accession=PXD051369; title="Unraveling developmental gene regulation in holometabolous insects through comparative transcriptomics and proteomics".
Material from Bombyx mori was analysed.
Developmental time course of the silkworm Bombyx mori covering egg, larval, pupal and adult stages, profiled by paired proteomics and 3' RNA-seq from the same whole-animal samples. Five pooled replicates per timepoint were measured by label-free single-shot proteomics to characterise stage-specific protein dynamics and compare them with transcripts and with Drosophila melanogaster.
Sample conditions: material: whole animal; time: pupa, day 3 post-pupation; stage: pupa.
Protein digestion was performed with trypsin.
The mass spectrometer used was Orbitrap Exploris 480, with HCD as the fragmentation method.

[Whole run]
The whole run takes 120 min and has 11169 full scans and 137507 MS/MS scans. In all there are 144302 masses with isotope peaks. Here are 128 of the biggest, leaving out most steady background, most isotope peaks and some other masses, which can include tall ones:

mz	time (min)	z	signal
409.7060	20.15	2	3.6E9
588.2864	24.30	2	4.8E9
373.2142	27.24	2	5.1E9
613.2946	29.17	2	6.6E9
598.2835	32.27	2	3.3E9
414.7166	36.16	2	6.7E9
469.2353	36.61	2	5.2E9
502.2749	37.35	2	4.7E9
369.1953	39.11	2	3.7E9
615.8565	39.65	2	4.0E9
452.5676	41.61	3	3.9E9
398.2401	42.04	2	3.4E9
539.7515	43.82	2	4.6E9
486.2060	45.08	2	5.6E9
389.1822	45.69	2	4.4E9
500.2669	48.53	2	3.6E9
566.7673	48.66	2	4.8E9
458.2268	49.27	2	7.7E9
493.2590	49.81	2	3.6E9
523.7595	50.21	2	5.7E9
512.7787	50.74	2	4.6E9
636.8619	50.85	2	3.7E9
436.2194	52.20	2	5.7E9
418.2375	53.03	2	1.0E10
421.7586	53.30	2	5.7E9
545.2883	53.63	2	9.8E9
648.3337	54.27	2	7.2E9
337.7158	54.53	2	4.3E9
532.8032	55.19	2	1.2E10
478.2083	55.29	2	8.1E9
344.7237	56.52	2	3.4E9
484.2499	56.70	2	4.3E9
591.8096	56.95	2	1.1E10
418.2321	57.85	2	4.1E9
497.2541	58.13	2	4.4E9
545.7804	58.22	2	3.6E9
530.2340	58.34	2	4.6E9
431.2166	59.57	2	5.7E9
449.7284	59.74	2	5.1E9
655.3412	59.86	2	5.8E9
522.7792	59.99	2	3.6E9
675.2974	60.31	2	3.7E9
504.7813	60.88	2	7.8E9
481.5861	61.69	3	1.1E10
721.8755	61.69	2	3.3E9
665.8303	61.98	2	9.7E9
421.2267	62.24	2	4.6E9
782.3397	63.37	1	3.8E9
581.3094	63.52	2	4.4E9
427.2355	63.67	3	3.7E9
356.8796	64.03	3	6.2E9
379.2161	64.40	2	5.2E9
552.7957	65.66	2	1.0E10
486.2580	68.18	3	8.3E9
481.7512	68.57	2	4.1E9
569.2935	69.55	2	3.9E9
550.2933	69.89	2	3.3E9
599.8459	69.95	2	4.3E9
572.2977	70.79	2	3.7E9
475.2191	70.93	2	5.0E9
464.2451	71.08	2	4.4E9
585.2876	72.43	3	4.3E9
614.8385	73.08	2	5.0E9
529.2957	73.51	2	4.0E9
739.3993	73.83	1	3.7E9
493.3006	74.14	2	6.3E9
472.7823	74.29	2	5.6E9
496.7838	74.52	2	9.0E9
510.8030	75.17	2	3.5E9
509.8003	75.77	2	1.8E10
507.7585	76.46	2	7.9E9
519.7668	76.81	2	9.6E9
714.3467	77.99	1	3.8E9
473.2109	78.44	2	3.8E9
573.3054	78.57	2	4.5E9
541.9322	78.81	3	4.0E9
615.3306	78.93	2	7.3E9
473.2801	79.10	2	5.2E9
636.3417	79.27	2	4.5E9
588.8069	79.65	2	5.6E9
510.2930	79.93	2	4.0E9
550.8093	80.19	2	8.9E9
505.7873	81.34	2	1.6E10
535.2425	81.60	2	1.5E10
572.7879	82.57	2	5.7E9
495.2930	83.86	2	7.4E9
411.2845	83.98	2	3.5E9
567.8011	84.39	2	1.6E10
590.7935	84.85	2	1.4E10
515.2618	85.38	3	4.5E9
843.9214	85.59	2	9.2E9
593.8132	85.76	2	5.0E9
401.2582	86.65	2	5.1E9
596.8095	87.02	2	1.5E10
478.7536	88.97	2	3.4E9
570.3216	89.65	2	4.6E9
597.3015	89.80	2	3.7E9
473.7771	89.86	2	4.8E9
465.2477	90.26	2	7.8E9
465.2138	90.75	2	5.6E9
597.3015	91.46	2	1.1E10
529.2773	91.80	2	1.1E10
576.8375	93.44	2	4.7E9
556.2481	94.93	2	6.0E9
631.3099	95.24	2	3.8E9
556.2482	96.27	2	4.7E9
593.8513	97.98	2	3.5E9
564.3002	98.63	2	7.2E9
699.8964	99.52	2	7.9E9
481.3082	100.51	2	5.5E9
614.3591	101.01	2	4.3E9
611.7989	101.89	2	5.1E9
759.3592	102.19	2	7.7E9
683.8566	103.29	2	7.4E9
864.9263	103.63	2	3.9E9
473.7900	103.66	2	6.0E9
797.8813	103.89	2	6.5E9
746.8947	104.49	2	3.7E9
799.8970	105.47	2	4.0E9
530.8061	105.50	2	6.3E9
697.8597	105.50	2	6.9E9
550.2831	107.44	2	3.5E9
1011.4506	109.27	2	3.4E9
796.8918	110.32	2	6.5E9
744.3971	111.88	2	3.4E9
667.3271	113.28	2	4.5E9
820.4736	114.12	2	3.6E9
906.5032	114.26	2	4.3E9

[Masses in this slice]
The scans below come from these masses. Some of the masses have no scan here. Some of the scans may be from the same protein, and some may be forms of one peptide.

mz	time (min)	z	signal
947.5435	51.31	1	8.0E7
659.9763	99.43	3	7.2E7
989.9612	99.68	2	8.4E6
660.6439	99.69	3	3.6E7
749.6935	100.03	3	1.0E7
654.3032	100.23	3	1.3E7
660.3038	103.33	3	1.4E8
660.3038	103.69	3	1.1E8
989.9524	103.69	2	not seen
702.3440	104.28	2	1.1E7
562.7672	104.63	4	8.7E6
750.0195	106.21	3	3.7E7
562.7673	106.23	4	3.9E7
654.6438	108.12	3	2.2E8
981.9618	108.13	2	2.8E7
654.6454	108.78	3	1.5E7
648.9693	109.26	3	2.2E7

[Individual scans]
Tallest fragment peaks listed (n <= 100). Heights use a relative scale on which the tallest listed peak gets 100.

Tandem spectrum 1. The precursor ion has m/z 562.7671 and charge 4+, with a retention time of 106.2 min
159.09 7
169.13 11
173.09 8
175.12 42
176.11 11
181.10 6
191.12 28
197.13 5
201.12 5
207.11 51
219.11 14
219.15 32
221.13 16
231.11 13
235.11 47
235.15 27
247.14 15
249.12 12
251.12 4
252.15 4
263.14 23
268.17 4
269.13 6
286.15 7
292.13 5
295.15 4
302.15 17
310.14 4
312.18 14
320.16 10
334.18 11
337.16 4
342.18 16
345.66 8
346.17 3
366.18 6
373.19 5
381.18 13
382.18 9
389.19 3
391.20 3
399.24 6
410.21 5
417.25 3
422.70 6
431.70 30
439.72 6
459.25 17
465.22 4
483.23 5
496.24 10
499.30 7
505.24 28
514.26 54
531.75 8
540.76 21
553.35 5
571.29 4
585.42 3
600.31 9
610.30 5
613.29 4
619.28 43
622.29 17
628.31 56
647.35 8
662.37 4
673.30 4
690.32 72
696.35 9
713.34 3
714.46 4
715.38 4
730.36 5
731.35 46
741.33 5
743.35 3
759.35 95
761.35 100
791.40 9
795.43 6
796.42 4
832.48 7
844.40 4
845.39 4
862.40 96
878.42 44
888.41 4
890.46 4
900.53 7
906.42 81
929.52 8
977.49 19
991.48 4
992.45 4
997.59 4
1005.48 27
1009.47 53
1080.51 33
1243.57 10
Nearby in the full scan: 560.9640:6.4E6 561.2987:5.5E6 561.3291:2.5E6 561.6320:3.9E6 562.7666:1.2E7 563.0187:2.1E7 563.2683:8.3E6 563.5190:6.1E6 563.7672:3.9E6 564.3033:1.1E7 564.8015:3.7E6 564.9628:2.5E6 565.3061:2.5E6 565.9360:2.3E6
Assigned peaks: 173.09 TA internal, 175.12 y1, 191.12 b3-H2O(2+), 207.11 YA-CO internal, 219.11 AF internal, 219.15 FV-CO internal, 235.11 YA internal, 235.15 VY-CO internal, 247.14 FV internal, 249.12 b4-NH3(2+), 263.14 VY internal, 269.13 b2-NH3, 286.15 b2, 295.15 y2-NH3, 302.15 AFT-H2O internal, 310.14 y4(2+), 312.18 y2, 320.16 AFT internal, 334.18 VYA internal, 345.66 y5(2+), 381.18 y6(2+), 382.18 YAF internal, 399.24 b3, 422.70 y7-H2O(2+), 431.70 y7(2+), 459.25 y3, 505.24 y8(2+), 514.26 b4, 531.75 y9-H2O(2+), 540.76 y9(2+), 571.29 b5, 600.31 a6, 610.30 b6-H2O, 613.29 y10-H2O(2+), 619.28 y4, 622.29 y10(2+), 628.31 b6, 690.32 y5, 731.35 a7, 741.33 b7-H2O, 759.35 b7, 761.35 y6, 862.40 y7, 878.42 a8, 888.41 b8-H2O, 906.42 b8, 977.49 a9, 992.45 y8-NH3, 1005.48 b9, 1009.47 y8, 1080.51 y9, 1243.57 y10
Top candidate: ERIN(deam)GGMFVYAFTAAC(cam)FHR, near certain

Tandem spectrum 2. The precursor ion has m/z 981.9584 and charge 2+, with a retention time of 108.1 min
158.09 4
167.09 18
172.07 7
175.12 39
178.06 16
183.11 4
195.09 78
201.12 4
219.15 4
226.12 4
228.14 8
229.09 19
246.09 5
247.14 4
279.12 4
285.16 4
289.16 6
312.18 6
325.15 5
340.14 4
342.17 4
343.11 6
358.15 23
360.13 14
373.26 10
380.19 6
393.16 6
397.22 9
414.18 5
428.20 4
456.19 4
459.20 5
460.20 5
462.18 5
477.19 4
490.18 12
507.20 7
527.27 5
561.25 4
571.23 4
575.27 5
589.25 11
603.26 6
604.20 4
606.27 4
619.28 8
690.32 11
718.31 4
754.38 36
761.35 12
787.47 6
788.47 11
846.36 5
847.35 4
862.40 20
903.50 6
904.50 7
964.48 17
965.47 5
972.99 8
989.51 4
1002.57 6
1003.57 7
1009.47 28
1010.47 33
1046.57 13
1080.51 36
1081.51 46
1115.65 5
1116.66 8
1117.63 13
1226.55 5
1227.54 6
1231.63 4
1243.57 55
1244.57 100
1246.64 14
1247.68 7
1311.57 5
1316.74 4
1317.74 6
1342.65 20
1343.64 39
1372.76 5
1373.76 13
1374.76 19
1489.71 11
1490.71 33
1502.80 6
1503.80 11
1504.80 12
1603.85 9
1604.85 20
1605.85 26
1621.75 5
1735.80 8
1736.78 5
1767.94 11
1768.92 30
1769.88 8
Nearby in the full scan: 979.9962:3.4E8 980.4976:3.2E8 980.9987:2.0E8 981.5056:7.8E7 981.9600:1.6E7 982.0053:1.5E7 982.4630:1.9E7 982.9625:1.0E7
Assigned peaks: 158.09 y1-NH3, 175.12 y1, 228.14 b2, 229.09 NGG internal, 246.09 GGM internal, 312.18 y2, 325.15 b4-NH3, 393.16 GGMF internal, 456.19 b5-NH3, 603.26 b6-NH3, 619.28 y4, 690.32 y5, 761.35 y6, 862.40 y7, 1009.47 y8, 1010.47 y8+i, 1080.51 y9, 1081.51 y9+i, 1226.55 y10-NH3, 1243.57 y10, 1244.57 y10+i, 1342.65 y11, 1343.64 b13, 1489.71 y12, 1490.71 y12+i
Top candidate: INGGMFVYAFTAAC(cam)FHR at M+1, likely; or IN(deam)GGMFVYAFTAAC(cam)FHR, long shot
The extra dalton could be deamidation or an isotope peak.

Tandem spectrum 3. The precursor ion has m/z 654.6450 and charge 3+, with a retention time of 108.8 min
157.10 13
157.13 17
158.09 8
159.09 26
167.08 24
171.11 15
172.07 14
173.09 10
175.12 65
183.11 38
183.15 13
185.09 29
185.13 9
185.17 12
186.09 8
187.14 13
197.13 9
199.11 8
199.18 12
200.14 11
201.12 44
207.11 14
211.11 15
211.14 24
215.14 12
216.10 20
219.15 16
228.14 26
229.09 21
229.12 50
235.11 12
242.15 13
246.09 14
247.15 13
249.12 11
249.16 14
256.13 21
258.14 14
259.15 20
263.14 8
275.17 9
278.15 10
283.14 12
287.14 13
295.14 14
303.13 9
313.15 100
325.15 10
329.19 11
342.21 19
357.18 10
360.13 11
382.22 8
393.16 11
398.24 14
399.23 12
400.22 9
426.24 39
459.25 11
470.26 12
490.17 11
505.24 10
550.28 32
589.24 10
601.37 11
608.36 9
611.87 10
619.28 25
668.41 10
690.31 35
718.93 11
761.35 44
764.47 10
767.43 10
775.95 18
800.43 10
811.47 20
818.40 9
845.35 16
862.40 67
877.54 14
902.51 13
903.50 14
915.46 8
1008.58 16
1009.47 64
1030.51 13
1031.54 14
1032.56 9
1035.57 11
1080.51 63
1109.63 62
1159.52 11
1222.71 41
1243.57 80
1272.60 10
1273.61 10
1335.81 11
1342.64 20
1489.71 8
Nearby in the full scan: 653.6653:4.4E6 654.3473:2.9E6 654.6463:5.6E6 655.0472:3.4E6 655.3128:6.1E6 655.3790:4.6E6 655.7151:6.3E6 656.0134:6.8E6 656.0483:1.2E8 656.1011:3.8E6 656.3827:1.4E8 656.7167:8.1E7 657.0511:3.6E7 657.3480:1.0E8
Against scan 1, the neutral mass is about 286.13 Da lighter. The peaks in common include that scan's y4, y5, y6, y7, y8, y8(2+), y9 and y10. Shifted by that mass: scan 1's b4 to 228.14 (b2 here).
Assigned peaks: 158.09 y1-NH3, 175.12 y1, 200.14 a2, 211.11 b2-NH3, 228.14 b2, 229.09 NGG internal, 246.09 GGM internal, 325.15 b4-NH3, 360.13 NGGM internal, 393.16 GGMF internal, 505.24 y8(2+), 619.28 y4, 690.31 y5, 761.35 y6, 862.40 y7, 1009.47 y8, 1080.51 y9, 1243.57 y10, 1342.64 y11, 1489.71 y12
Top candidate: INGGMFVYAFTAAC(cam)FHR, near certain

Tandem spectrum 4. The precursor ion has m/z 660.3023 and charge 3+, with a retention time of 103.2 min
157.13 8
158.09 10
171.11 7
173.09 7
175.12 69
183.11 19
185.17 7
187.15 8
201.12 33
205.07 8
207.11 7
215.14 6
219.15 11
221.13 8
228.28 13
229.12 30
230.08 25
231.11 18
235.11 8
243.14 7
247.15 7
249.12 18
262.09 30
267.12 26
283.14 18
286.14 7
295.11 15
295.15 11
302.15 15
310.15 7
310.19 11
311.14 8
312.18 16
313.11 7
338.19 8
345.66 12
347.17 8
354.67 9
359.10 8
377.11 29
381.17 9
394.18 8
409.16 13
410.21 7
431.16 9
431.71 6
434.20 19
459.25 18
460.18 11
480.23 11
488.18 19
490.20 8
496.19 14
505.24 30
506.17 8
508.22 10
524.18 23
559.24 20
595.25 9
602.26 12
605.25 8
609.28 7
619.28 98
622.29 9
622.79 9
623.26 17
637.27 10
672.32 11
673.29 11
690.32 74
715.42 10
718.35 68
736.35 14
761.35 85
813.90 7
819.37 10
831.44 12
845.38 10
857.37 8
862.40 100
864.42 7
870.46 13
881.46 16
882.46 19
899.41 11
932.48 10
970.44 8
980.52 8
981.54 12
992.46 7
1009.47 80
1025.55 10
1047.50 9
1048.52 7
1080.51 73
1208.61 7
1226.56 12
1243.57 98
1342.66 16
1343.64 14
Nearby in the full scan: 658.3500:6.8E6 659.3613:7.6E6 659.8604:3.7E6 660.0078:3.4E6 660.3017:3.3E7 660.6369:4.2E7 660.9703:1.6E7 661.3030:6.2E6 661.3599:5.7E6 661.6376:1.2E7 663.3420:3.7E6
Against scan 3, the neutral mass is about 16.97 Da heavier. Recurring here: scan 3's y4, y5, y6, y7, y8, y8(2+), y9 and y10.
Assigned peaks: 158.09 y1-NH3, 173.09 TA internal, 175.12 y1, 201.12 a2, 205.07 GM(ox) internal, 207.11 YA-CO internal, 219.15 FV-CO internal, 221.13 FT-CO internal, 229.12 b2, 230.08 N(deam)GG internal, 231.11 FT-H2O internal, 235.11 YA internal, 247.15 FV internal, 249.12 FT internal, 262.09 GGM(ox) internal, 267.12 M(ox)F-CO internal, 286.14 b3, 295.11 M(ox)F internal, 295.15 y2-NH3, 312.18 y2, 345.66 y5(2+), 377.11 N(deam)GGM(ox) internal, 394.18 M(ox)FV internal, 409.16 GGM(ox)F internal, 410.21 FVY internal, 431.71 y7(2+), 459.25 y3, 490.20 b5, 505.24 y8(2+), 602.26 y4-NH3, 609.28 a6, 619.28 y4, 622.29 y10(2+), 622.79 y10(2+)+i, 637.27 b6, 673.29 y5-NH3, 690.32 y5, 736.35 b7, 761.35 y6, 845.38 y7-NH3, 862.40 y7, 899.41 b8, 970.44 b9, 1009.47 y8, 1080.51 y9, 1226.56 y10-NH3, 1243.57 y10
Top candidate: IN(deam)GGM(ox)FVYAFTAAC(cam)FHR, near certain

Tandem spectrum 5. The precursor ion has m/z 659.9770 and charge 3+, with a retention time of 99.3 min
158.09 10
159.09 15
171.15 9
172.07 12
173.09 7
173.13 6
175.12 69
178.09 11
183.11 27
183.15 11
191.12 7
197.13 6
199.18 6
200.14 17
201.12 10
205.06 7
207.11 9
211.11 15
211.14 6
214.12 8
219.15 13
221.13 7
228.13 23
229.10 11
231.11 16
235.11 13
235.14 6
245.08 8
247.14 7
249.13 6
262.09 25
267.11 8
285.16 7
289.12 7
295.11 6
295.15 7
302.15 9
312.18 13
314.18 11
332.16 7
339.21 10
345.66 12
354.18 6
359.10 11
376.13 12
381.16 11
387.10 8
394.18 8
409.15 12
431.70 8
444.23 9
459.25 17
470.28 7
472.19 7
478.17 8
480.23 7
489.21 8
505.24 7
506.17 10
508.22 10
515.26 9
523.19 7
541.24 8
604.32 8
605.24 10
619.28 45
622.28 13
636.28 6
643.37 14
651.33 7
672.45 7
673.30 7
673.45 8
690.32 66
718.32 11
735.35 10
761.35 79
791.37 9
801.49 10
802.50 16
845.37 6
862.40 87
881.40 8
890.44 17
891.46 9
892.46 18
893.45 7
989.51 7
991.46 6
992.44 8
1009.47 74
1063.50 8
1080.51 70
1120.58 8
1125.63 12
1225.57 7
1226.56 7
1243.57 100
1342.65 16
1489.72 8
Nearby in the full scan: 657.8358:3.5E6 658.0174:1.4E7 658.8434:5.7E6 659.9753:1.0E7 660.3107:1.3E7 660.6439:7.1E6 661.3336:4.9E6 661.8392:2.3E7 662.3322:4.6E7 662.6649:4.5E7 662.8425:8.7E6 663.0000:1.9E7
Against scan 4, this peptide measures about 0.98 Da lighter. Shared peaks include scan 4's y5(2+), y6, y7, y7(2+), y8, y8(2+), y9 and y10. Shifted by that mass: scan 4's b6 to 636.28.
Assigned peaks: 158.09 y1-NH3, 172.07 NG internal, 173.09 TA internal, 175.12 y1, 200.14 a2, 205.06 GM(ox) internal, 207.11 YA-CO internal, 211.11 b2-NH3, 219.15 FV-CO internal, 228.13 b2, 229.10 NGG internal, 235.11 YA internal, 247.14 FV internal, 262.09 GGM(ox) internal, 295.11 M(ox)F internal, 295.15 y2-NH3, 312.18 y2, 345.66 y5(2+), 376.13 NGGM(ox) internal, 394.18 M(ox)FV internal, 409.15 GGM(ox)F internal, 431.70 y7(2+), 459.25 y3, 472.19 b5-NH3, 489.21 b5, 505.24 y8(2+), 619.28 y4, 622.28 y16(3+), 636.28 b6, 690.32 y5, 718.32 b7-NH3, 735.35 b7, 761.35 y6, 845.37 y7-NH3, 862.40 y7, 991.46 y8-H2O, 992.44 y8-NH3, 1009.47 y8, 1080.51 y9, 1225.57 y10-H2O, 1226.56 y10-H2O+i, 1243.57 y10, 1342.65 y11
Top candidate: INGGM(ox)FVYAFTAAC(cam)FHR, near certain

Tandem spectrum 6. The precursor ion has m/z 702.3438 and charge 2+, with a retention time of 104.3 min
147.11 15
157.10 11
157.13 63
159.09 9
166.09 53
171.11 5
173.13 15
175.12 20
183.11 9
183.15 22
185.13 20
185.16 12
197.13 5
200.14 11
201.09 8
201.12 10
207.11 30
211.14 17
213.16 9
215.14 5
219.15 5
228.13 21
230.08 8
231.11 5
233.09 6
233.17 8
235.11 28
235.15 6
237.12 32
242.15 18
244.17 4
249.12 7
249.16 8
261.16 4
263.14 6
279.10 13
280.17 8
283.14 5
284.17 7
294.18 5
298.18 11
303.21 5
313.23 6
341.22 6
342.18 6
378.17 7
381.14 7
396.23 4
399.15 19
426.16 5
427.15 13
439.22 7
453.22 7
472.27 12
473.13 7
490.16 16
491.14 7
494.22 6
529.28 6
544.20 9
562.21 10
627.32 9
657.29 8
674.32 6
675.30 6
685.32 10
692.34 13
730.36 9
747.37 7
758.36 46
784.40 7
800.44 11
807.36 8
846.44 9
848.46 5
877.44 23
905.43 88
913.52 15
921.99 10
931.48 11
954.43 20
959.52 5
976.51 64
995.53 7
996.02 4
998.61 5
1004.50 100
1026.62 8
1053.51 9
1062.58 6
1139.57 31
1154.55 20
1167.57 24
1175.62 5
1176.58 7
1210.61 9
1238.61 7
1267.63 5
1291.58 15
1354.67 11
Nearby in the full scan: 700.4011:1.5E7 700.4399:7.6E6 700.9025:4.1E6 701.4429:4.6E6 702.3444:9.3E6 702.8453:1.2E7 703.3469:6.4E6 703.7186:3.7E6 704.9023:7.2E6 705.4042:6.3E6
Assigned peaks: 166.09 y1, 237.12 y2, 342.18 INGG internal, 453.22 b8(2+), 627.32 b6, 730.36 a7, 758.36 b7, 877.44 a8, 905.43 b8, 976.51 a9, 1004.50 b9, 1139.57 a10, 1167.57 b10, 1210.61 a11, 1238.61 b11
Top candidate: ERINGGMFVYAF, near certain

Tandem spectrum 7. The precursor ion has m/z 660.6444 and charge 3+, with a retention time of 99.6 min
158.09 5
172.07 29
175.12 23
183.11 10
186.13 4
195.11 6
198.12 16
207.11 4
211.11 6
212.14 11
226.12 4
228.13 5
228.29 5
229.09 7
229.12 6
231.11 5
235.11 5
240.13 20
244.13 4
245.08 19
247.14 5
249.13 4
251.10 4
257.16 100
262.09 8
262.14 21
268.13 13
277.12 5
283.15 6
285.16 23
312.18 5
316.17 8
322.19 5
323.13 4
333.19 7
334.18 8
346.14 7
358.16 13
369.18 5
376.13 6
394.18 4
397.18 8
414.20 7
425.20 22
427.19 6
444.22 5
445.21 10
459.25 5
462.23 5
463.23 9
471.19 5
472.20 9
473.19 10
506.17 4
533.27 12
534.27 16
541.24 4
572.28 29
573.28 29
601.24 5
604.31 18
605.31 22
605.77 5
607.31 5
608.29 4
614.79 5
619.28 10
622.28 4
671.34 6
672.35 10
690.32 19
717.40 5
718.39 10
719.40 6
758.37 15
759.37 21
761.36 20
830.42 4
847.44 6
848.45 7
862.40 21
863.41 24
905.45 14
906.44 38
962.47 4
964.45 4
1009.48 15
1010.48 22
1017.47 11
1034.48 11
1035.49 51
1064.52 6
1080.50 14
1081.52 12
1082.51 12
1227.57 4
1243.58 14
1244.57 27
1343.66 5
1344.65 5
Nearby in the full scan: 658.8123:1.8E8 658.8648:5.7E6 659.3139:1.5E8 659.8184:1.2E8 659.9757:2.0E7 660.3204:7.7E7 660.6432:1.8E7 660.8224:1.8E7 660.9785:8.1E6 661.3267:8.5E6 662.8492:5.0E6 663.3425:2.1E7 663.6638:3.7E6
Assigned peaks: 158.09 y1-NH3, 175.12 y1, 211.11 b2-NH3, 226.12 TAA-H2O internal, 228.13 b2, 229.09 NGG internal, 244.13 TAA internal, 257.16 a3, 262.09 GGM(ox) internal, 268.13 b3-NH3, 285.16 b3, 312.18 y2, 376.13 NGGM(ox) internal, 394.18 M(ox)FV internal, 459.25 y3, 472.20 b5-NH3, 619.28 y4, 622.28 y10(2+), 690.32 y5, 761.36 y6, 862.40 y7, 863.41 y7+i, 1009.48 y8, 1010.48 y8+i, 1080.50 y9, 1243.58 y10, 1244.57 y10+i
Top candidate: INGGM(ox)FVYAFTAAC(cam)FHR at M+2, near certain

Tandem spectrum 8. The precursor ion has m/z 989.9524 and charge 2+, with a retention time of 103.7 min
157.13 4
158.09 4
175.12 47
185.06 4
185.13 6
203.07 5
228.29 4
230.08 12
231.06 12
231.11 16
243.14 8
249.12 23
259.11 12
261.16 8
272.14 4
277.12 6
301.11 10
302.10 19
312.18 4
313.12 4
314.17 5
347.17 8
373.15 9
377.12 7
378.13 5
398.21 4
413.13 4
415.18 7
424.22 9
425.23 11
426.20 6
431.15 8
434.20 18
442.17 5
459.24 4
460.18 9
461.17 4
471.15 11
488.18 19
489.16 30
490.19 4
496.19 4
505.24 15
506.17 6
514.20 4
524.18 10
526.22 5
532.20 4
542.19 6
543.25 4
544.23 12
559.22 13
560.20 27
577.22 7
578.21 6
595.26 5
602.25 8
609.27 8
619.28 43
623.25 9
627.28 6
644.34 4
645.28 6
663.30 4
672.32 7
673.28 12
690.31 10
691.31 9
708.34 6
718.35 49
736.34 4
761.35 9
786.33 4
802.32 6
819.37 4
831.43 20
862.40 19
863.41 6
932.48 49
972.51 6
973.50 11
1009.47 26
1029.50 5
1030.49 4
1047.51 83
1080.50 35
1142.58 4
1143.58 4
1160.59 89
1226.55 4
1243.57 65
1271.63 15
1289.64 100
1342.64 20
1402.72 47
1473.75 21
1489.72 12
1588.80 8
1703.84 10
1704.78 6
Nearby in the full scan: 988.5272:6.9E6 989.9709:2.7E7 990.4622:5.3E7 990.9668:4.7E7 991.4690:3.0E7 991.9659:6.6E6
Same neutral mass as scan 4, in a different charge state. The peaks in common include scan 4's y4, y5, y6, y7, y8, y8(2+), y9 and y10.
Assigned peaks: 158.09 y1-NH3, 175.12 y1, 230.08 N(deam)GG internal, 312.18 y2, 377.12 N(deam)GGM(ox) internal, 426.20 b5-CH4SO, 459.24 y3, 505.24 y8(2+), 602.25 y4-NH3, 619.28 y4, 663.30 y11-NH3(2+), 673.28 y5-NH3, 690.31 y5, 708.34 a7, 736.34 b7, 761.35 y6, 862.40 y7, 1009.47 y8, 1080.50 y9, 1226.55 y10-NH3, 1243.57 y10, 1342.64 y11, 1489.72 y12
Top candidate: IN(deam)GGM(ox)FVYAFTAAC(cam)FHR, very likely

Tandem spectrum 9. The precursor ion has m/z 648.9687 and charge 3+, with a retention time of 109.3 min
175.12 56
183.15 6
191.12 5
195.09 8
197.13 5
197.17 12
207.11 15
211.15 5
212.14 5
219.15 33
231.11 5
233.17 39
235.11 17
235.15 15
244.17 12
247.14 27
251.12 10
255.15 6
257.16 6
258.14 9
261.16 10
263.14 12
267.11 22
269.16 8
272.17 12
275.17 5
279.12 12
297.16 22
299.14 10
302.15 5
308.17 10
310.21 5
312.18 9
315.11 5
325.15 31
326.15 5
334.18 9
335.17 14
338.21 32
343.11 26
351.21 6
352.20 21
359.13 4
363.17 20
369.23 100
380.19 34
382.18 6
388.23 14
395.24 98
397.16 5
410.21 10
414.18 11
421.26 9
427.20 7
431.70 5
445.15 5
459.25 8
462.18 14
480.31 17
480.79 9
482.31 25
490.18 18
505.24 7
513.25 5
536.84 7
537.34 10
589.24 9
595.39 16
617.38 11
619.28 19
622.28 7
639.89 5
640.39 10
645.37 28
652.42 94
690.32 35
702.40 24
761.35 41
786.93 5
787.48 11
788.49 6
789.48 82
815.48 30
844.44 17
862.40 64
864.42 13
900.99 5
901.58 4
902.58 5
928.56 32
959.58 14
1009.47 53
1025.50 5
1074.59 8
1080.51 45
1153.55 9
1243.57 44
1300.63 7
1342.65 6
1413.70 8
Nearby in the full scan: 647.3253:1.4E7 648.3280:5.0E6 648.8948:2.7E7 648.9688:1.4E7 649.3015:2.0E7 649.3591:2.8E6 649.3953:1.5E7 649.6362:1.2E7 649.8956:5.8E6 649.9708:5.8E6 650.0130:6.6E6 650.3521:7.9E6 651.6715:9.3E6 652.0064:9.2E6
Relative to scan 3, the neutral mass is about 17.03 Da lighter. Recurring here: that scan's y5, y6, y7, y8, y8(2+), y9, y10 and y11.
Assigned peaks: 175.12 y1, 297.16 a4, 312.18 y2, 325.15 b4, 334.18 VYA internal, 343.11 N(-nh3)GGM internal, 382.18 YAF internal, 410.21 FVY internal, 431.70 y7(2+), 459.25 y3, 505.24 y8(2+), 619.28 y4, 622.28 y10(2+), 690.32 y5, 761.35 y6, 862.40 y7, 1009.47 y8, 1080.51 y9, 1243.57 y10, 1342.65 y11
Top candidate: IN(-nh3)GGMFVYAFTAAC(cam)FHR, likely

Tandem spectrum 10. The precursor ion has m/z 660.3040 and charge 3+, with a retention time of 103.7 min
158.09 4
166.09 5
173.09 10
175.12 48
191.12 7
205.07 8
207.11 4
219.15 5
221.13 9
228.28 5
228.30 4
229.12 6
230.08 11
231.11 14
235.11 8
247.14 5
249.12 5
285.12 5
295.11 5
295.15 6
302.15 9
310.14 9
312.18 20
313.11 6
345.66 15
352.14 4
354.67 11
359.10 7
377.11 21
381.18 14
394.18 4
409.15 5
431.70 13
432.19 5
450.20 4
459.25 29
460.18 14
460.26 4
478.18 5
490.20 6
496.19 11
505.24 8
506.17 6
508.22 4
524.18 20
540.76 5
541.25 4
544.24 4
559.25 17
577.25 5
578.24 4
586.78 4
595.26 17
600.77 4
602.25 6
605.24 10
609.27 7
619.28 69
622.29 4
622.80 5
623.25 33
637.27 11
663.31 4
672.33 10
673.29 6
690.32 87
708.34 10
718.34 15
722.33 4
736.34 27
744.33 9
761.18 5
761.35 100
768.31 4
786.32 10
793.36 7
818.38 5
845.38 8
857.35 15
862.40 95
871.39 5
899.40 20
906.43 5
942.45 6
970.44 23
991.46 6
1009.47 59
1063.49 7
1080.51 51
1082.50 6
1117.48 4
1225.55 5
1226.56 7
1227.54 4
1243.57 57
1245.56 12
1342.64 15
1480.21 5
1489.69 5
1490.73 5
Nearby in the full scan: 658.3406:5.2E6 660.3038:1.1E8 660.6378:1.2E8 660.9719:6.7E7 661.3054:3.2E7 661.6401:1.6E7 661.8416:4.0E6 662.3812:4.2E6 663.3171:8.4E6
Same neutral mass as scan 8, in a different charge state and at about the same time. Shared peaks include that scan's y5, y6, y7, y8, y8(2+), y9, y10 and y11.
Assigned peaks: 158.09 y1-NH3, 173.09 TA internal, 175.12 y1, 205.07 GM(ox) internal, 207.11 YA-CO internal, 219.15 FV-CO internal, 221.13 FT-CO internal, 229.12 b2, 230.08 N(deam)GG internal, 231.11 FT-H2O internal, 235.11 YA internal, 247.14 FV internal, 249.12 FT internal, 295.11 M(ox)F internal, 295.15 y2-NH3, 310.14 y4(2+), 312.18 y2, 345.66 y5(2+), 352.14 GM(ox)F internal, 377.11 N(deam)GGM(ox) internal, 381.18 y6(2+), 394.18 M(ox)FV internal, 431.70 y7(2+), 459.25 y3, 490.20 b5, 505.24 y8(2+), 540.76 y9(2+), 602.25 y4-NH3, 609.27 a6, 619.28 y4, 622.29 y10(2+), 622.80 y10(2+)+i, 637.27 b6, 663.31 y11-NH3(2+), 673.29 y5-NH3, 690.32 y5, 708.34 a7, 736.34 b7, 744.33 y6-NH3, 761.35 y6, 845.38 y7-NH3, 862.40 y7, 899.40 b8, 942.45 a9, 970.44 b9, 991.46 y8-H2O, 1009.47 y8, 1080.51 y9, 1225.55 y10-H2O, 1226.56 y10-NH3, 1243.57 y10, 1342.64 y11
Top candidate: IN(deam)GGM(ox)FVYAFTAAC(cam)FHR, near certain

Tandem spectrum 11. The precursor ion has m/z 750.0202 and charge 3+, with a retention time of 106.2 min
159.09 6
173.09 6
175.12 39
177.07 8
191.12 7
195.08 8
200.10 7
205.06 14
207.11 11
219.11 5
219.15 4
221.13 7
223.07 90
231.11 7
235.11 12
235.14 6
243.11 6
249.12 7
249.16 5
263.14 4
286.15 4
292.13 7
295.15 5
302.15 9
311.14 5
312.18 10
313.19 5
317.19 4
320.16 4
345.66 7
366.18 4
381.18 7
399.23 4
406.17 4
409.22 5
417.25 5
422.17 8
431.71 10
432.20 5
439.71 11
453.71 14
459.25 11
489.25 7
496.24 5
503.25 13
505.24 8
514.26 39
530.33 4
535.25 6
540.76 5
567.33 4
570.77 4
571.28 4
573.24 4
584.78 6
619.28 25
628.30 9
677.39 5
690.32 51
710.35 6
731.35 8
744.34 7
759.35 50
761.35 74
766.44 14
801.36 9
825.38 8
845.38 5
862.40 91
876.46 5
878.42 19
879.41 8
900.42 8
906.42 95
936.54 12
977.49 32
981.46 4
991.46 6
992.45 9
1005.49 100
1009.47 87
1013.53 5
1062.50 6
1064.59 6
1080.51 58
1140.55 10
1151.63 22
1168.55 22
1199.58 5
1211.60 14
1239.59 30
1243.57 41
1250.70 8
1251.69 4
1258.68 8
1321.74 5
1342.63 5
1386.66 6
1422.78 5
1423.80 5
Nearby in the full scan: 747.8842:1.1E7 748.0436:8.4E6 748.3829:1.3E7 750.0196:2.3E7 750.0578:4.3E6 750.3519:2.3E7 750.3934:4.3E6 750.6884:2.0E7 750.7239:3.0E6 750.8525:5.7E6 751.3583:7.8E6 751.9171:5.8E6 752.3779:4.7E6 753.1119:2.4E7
Same neutral mass as scan 1, in a different charge state and at about the same time. Shared peaks include that scan's y6(2+), y7, y7(2+), y8, y8(2+), y9, y9(2+) and y10.
Assigned peaks: 173.09 TA internal, 175.12 y1, 191.12 b3-H2O(2+), 207.11 YA-CO internal, 219.11 AF internal, 235.11 YA internal, 235.14 VY-CO internal, 249.12 b4-NH3(2+), 263.14 VY internal, 286.15 b2, 295.15 y2-NH3, 302.15 AFT-H2O internal, 312.18 y2, 320.16 AFT internal, 345.66 y5(2+), 381.18 y6(2+), 431.71 y7(2+), 453.71 b8(2+), 459.25 y3, 503.25 b9(2+), 505.24 y8(2+), 514.26 b4, 540.76 y9(2+), 571.28 b5, 584.78 b10(2+), 619.28 y4, 628.30 b6, 690.32 y5, 731.35 a7, 759.35 b7, 761.35 y6, 845.38 y7-NH3, 862.40 y7, 878.42 a8, 906.42 b8, 977.49 a9, 991.46 y8-H2O, 992.45 y8-NH3, 1005.49 b9, 1009.47 y8, 1062.50 y9-H2O, 1080.51 y9, 1140.55 a10, 1168.55 b10, 1211.60 a11, 1239.59 b11, 1243.57 y10, 1342.63 y11, 1386.66 b12
Top candidate: ERIN(deam)GGMFVYAFTAAC(cam)FHR, very likely

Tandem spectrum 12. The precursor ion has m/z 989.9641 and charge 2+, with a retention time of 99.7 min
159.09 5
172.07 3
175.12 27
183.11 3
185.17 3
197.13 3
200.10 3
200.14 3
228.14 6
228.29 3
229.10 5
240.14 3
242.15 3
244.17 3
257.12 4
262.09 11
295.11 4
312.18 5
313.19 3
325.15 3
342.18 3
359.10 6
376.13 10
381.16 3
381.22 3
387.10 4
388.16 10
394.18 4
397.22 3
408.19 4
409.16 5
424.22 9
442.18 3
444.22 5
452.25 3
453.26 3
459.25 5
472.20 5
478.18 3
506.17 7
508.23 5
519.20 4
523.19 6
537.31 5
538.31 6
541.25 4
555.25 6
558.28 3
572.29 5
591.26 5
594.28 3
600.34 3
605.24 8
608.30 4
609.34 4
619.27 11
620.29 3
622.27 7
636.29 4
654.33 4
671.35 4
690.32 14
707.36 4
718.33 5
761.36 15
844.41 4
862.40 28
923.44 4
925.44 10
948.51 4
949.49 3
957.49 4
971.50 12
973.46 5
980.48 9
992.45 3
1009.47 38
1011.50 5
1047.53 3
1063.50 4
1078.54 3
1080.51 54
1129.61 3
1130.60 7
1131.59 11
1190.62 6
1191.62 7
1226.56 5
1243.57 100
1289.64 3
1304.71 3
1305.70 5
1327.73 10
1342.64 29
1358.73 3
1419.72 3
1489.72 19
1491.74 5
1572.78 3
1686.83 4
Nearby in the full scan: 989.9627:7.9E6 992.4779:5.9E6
Assigned peaks: 172.07 NG internal, 175.12 y1, 200.14 a2, 228.14 b2, 229.10 NGG internal, 262.09 GGM(ox) internal, 295.11 M(ox)F internal, 312.18 y2, 325.15 b4-NH3, 342.18 b4, 376.13 NGGM(ox) internal, 394.18 M(ox)FV internal, 409.16 GGM(ox)F internal, 459.25 y3, 572.29 b6-CH4SO, 619.27 y4, 671.35 b7-CH4SO, 690.32 y5, 718.33 b7-NH3, 761.36 y6, 862.40 y7, 992.45 y8-NH3, 1009.47 y8, 1080.51 y9, 1243.57 y10, 1342.64 y11, 1489.72 y12
Top candidate: INGGM(ox)FVYAFTAAC(cam)FHR at M+1, near certain

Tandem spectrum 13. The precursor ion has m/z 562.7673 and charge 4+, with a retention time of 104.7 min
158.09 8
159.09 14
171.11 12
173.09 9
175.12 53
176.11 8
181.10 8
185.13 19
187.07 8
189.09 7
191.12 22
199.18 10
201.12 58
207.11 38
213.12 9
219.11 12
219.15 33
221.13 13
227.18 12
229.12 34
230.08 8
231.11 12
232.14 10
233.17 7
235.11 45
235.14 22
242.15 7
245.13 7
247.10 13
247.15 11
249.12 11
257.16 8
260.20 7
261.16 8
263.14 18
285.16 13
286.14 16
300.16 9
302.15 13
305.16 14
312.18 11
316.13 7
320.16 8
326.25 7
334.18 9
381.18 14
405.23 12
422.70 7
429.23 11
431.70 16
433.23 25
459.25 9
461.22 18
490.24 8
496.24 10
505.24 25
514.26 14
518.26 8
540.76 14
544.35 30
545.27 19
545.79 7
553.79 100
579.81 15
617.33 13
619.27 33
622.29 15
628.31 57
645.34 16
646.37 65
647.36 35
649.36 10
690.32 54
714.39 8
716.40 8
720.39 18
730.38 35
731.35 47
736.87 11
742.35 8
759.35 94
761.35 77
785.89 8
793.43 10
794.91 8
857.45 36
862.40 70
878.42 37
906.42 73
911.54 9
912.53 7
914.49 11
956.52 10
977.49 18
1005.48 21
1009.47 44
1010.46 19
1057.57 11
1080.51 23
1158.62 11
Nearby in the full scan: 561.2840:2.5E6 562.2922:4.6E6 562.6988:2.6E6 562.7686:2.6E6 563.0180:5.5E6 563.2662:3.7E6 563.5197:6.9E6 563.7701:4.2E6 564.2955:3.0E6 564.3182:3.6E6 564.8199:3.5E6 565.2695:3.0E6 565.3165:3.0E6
The same precursor as scan 1, but 2 min earlier. Shared peaks include that scan's y6(2+), y7, y7(2+), y8, y8(2+), y9, y9(2+) and y10(2+).
Assigned peaks: 158.09 y1-NH3, 175.12 y1, 191.12 b3-H2O(2+), 230.08 N(deam)GG internal, 249.12 b4-NH3(2+), 286.14 IN(deam)G internal, 302.15 AFT-H2O internal, 312.18 y2, 320.16 AFT internal, 334.18 VYA internal, 381.18 y6(2+), 422.70 y7-H2O(2+), 431.70 y7(2+), 459.25 y3, 496.24 y8-H2O(2+), 505.24 y8(2+), 514.26 b4, 540.76 y9(2+), 619.27 y4, 622.29 y10(2+), 628.31 b6, 690.32 y5, 731.35 a7, 759.35 b7, 761.35 y6, 862.40 y7, 878.42 a8, 906.42 b8, 977.49 a9, 1005.48 b9, 1009.47 y8, 1080.51 y9
Top candidate: ERIN(deam)GGMFVYAFTAAC(cam)FHR, very likely

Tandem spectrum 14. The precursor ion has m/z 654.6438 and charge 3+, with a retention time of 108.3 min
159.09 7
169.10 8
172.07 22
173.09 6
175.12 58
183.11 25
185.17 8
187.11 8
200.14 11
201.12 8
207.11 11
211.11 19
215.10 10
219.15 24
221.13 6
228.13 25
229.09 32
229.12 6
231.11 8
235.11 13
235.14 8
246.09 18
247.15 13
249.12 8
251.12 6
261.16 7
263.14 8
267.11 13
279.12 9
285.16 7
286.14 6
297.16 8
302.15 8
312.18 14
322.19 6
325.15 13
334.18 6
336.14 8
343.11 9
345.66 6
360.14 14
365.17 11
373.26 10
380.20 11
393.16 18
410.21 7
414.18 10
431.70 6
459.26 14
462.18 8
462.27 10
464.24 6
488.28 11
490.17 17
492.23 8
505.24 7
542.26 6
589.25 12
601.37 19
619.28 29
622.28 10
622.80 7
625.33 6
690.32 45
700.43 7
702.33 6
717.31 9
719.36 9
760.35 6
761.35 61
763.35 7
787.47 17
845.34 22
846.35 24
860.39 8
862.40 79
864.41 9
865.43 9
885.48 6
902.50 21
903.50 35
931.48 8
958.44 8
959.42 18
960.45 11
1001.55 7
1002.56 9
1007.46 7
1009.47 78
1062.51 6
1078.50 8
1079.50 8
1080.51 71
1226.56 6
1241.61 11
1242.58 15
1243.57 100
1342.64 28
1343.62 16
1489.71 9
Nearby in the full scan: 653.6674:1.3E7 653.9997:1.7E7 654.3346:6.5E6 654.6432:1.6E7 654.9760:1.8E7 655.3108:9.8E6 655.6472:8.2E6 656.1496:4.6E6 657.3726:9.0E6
The same precursor as scan 3. The peaks in common include scan 3's y6, y7, y8, y8(2+), y9, y10, y11 and y12.
Assigned peaks: 172.07 NG internal, 173.09 TA internal, 175.12 y1, 200.14 a2, 207.11 YA-CO internal, 211.11 b2-NH3, 219.15 FV-CO internal, 221.13 FT-CO internal, 228.13 b2, 229.09 NGG internal, 231.11 FT-H2O internal, 235.11 YA internal, 235.14 VY-CO internal, 246.09 GGM internal, 247.15 FV internal, 249.12 FT internal, 251.12 MF-CO internal, 263.14 VY internal, 279.12 MF internal, 285.16 b3, 312.18 y2, 325.15 b4-NH3, 334.18 VYA internal, 336.14 GMF internal, 345.66 y5(2+), 360.14 NGGM internal, 393.16 GGMF internal, 410.21 FVY internal, 431.70 y7(2+), 505.24 y8(2+), 619.28 y4, 622.28 y10(2+), 690.32 y5, 702.33 b7-NH3, 719.36 b7, 761.35 y6, 862.40 y7, 864.41 b8-H2O, 1009.47 y8, 1080.51 y9, 1243.57 y10, 1342.64 y11, 1489.71 y12
Top candidate: INGGMFVYAFTAAC(cam)FHR, near certain
Apparently also in the isolation window: GHYTEGAELVDSVLDVVR, 3+, precursor 653.67. Ions: 373.26 y3, 488.28 y4, 601.37 y5, 700.43 y6, 787.47 y7, 845.34 b8, 902.50 y8

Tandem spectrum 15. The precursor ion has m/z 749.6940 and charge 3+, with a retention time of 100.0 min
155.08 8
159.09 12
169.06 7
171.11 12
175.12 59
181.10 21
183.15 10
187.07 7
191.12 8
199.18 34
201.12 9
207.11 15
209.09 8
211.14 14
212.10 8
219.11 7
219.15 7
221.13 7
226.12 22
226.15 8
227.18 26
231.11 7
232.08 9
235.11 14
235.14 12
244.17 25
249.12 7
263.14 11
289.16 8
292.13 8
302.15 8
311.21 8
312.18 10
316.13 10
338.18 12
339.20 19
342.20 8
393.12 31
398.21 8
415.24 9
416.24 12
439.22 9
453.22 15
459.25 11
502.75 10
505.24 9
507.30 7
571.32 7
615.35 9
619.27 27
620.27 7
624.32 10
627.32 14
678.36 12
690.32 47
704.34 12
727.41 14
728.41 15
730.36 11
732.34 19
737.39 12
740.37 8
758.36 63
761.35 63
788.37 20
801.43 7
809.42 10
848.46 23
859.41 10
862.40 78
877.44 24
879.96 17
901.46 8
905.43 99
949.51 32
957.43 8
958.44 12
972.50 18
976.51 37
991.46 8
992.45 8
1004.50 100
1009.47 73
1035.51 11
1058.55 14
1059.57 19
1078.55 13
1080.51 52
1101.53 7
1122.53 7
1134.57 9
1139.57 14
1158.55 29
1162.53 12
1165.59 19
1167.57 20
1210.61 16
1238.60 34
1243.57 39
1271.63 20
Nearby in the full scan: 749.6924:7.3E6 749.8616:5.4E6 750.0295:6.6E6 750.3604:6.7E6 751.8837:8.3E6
Against scan 11, this peptide measures about 0.98 Da lighter. Shared peaks include that scan's y4, y5, y6, y7, y8, y8(2+), y9 and y10. Shifted by that mass, divided by the ion's charge: that scan's b6 to 627.32, b7 to 758.36, b8 to 905.43, b8(2+) to 453.22, b9 to 1004.50.
Assigned peaks: 175.12 y1, 191.12 b3-H2O(2+), 207.11 YA-CO internal, 219.11 AF internal, 221.13 FT-CO internal, 231.11 FT-H2O internal, 232.08 AC(cam) internal, 235.11 YA internal, 235.14 VY-CO internal, 249.12 FT internal, 263.14 VY internal, 312.18 y2, 453.22 b8(2+), 459.25 y3, 502.75 b9(2+), 505.24 y8(2+), 619.27 y4, 627.32 b6, 690.32 y5, 758.36 b7, 761.35 y6, 862.40 y7, 877.44 a8, 905.43 b8, 976.51 a9, 991.46 y8-H2O, 992.45 y8-NH3, 1004.50 b9, 1009.47 y8, 1080.51 y9, 1139.57 a10, 1167.57 b10, 1210.61 a11, 1238.60 b11, 1243.57 y10
Top candidate: ERINGGMFVYAFTAAC(cam)FHR, near certain

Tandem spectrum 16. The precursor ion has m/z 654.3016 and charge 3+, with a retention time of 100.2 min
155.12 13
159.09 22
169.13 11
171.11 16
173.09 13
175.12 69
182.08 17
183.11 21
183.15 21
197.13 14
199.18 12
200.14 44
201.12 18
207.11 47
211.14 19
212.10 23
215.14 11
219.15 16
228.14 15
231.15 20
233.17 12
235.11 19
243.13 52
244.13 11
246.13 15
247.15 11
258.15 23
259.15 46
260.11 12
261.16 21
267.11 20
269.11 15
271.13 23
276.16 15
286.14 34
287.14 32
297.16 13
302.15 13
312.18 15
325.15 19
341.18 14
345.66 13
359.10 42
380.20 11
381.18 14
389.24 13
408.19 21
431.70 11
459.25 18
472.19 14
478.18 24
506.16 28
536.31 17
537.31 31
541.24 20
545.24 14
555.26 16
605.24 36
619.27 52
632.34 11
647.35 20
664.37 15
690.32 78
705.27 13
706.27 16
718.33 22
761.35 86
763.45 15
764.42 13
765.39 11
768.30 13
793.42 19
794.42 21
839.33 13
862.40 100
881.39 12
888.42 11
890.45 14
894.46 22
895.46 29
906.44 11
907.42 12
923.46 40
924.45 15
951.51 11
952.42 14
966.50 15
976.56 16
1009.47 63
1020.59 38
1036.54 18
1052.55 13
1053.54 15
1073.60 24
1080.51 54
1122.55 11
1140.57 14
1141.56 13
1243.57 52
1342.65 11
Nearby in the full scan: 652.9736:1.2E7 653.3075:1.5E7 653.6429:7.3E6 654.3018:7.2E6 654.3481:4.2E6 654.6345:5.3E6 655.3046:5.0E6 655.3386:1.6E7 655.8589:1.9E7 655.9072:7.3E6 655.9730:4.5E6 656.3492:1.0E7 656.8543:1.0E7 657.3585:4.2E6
Assigned peaks: 175.12 y1, 183.11 a2, 297.16 a4, 312.18 y2, 325.15 b4, 345.66 y5(2+), 359.10 N(-nh3)GGM(ox) internal, 381.18 y6(2+), 408.19 b5-CH4SO, 431.70 y7(2+), 459.25 y3, 472.19 b5, 555.26 b6-CH4SO, 619.27 y4, 690.32 y5, 718.33 b7, 761.35 y6, 862.40 y7, 881.39 b8, 952.42 b9, 1009.47 y8, 1080.51 y9, 1243.57 y10, 1342.65 y11
Top candidate: IN(-nh3)GGM(ox)FVYAFTAAC(cam)FHR, long shot

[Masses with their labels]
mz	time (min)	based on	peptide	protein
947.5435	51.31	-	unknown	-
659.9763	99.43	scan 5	INGGM(ox)FVYAFTAAC(cam)FHR	SP1
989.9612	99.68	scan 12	INGGM(ox)FVYAFTAAC(cam)FHR at M+1	SP1
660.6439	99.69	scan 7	INGGM(ox)FVYAFTAAC(cam)FHR at M+2	SP1
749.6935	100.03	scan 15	ERINGGMFVYAFTAAC(cam)FHR	SP1
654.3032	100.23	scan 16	IN(-nh3)GGM(ox)FVYAFTAAC(cam)FHR (only a guess)	SP1, if the peptide is right
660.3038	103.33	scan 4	IN(deam)GGM(ox)FVYAFTAAC(cam)FHR	SP1
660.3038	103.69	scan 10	IN(deam)GGM(ox)FVYAFTAAC(cam)FHR	SP1
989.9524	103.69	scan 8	IN(deam)GGM(ox)FVYAFTAAC(cam)FHR	SP1
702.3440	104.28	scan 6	ERINGGMFVYAF	SP1
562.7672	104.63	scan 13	ERIN(deam)GGMFVYAFTAAC(cam)FHR	SP1
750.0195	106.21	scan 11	ERIN(deam)GGMFVYAFTAAC(cam)FHR	SP1
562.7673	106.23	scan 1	ERIN(deam)GGMFVYAFTAAC(cam)FHR	SP1
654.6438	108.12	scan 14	INGGMFVYAFTAAC(cam)FHR	SP1
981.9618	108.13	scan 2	INGGMFVYAFTAAC(cam)FHR at M+1 (uncertain)	SP1
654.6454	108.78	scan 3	INGGMFVYAFTAAC(cam)FHR	SP1
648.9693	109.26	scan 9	IN(-nh3)GGMFVYAFTAAC(cam)FHR (uncertain)	SP1, if the peptide is right

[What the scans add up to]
- Scans 1, 2, 3, 4, 5, 6, 7, 8, 10, 11, 12, 13, 14 and 15: 3 peptides of Sex-specific storage-protein 1 (SP1, P09179). These scans cover residues 136-154 of its 747 residues. Scans 9 and 16 may belong here too.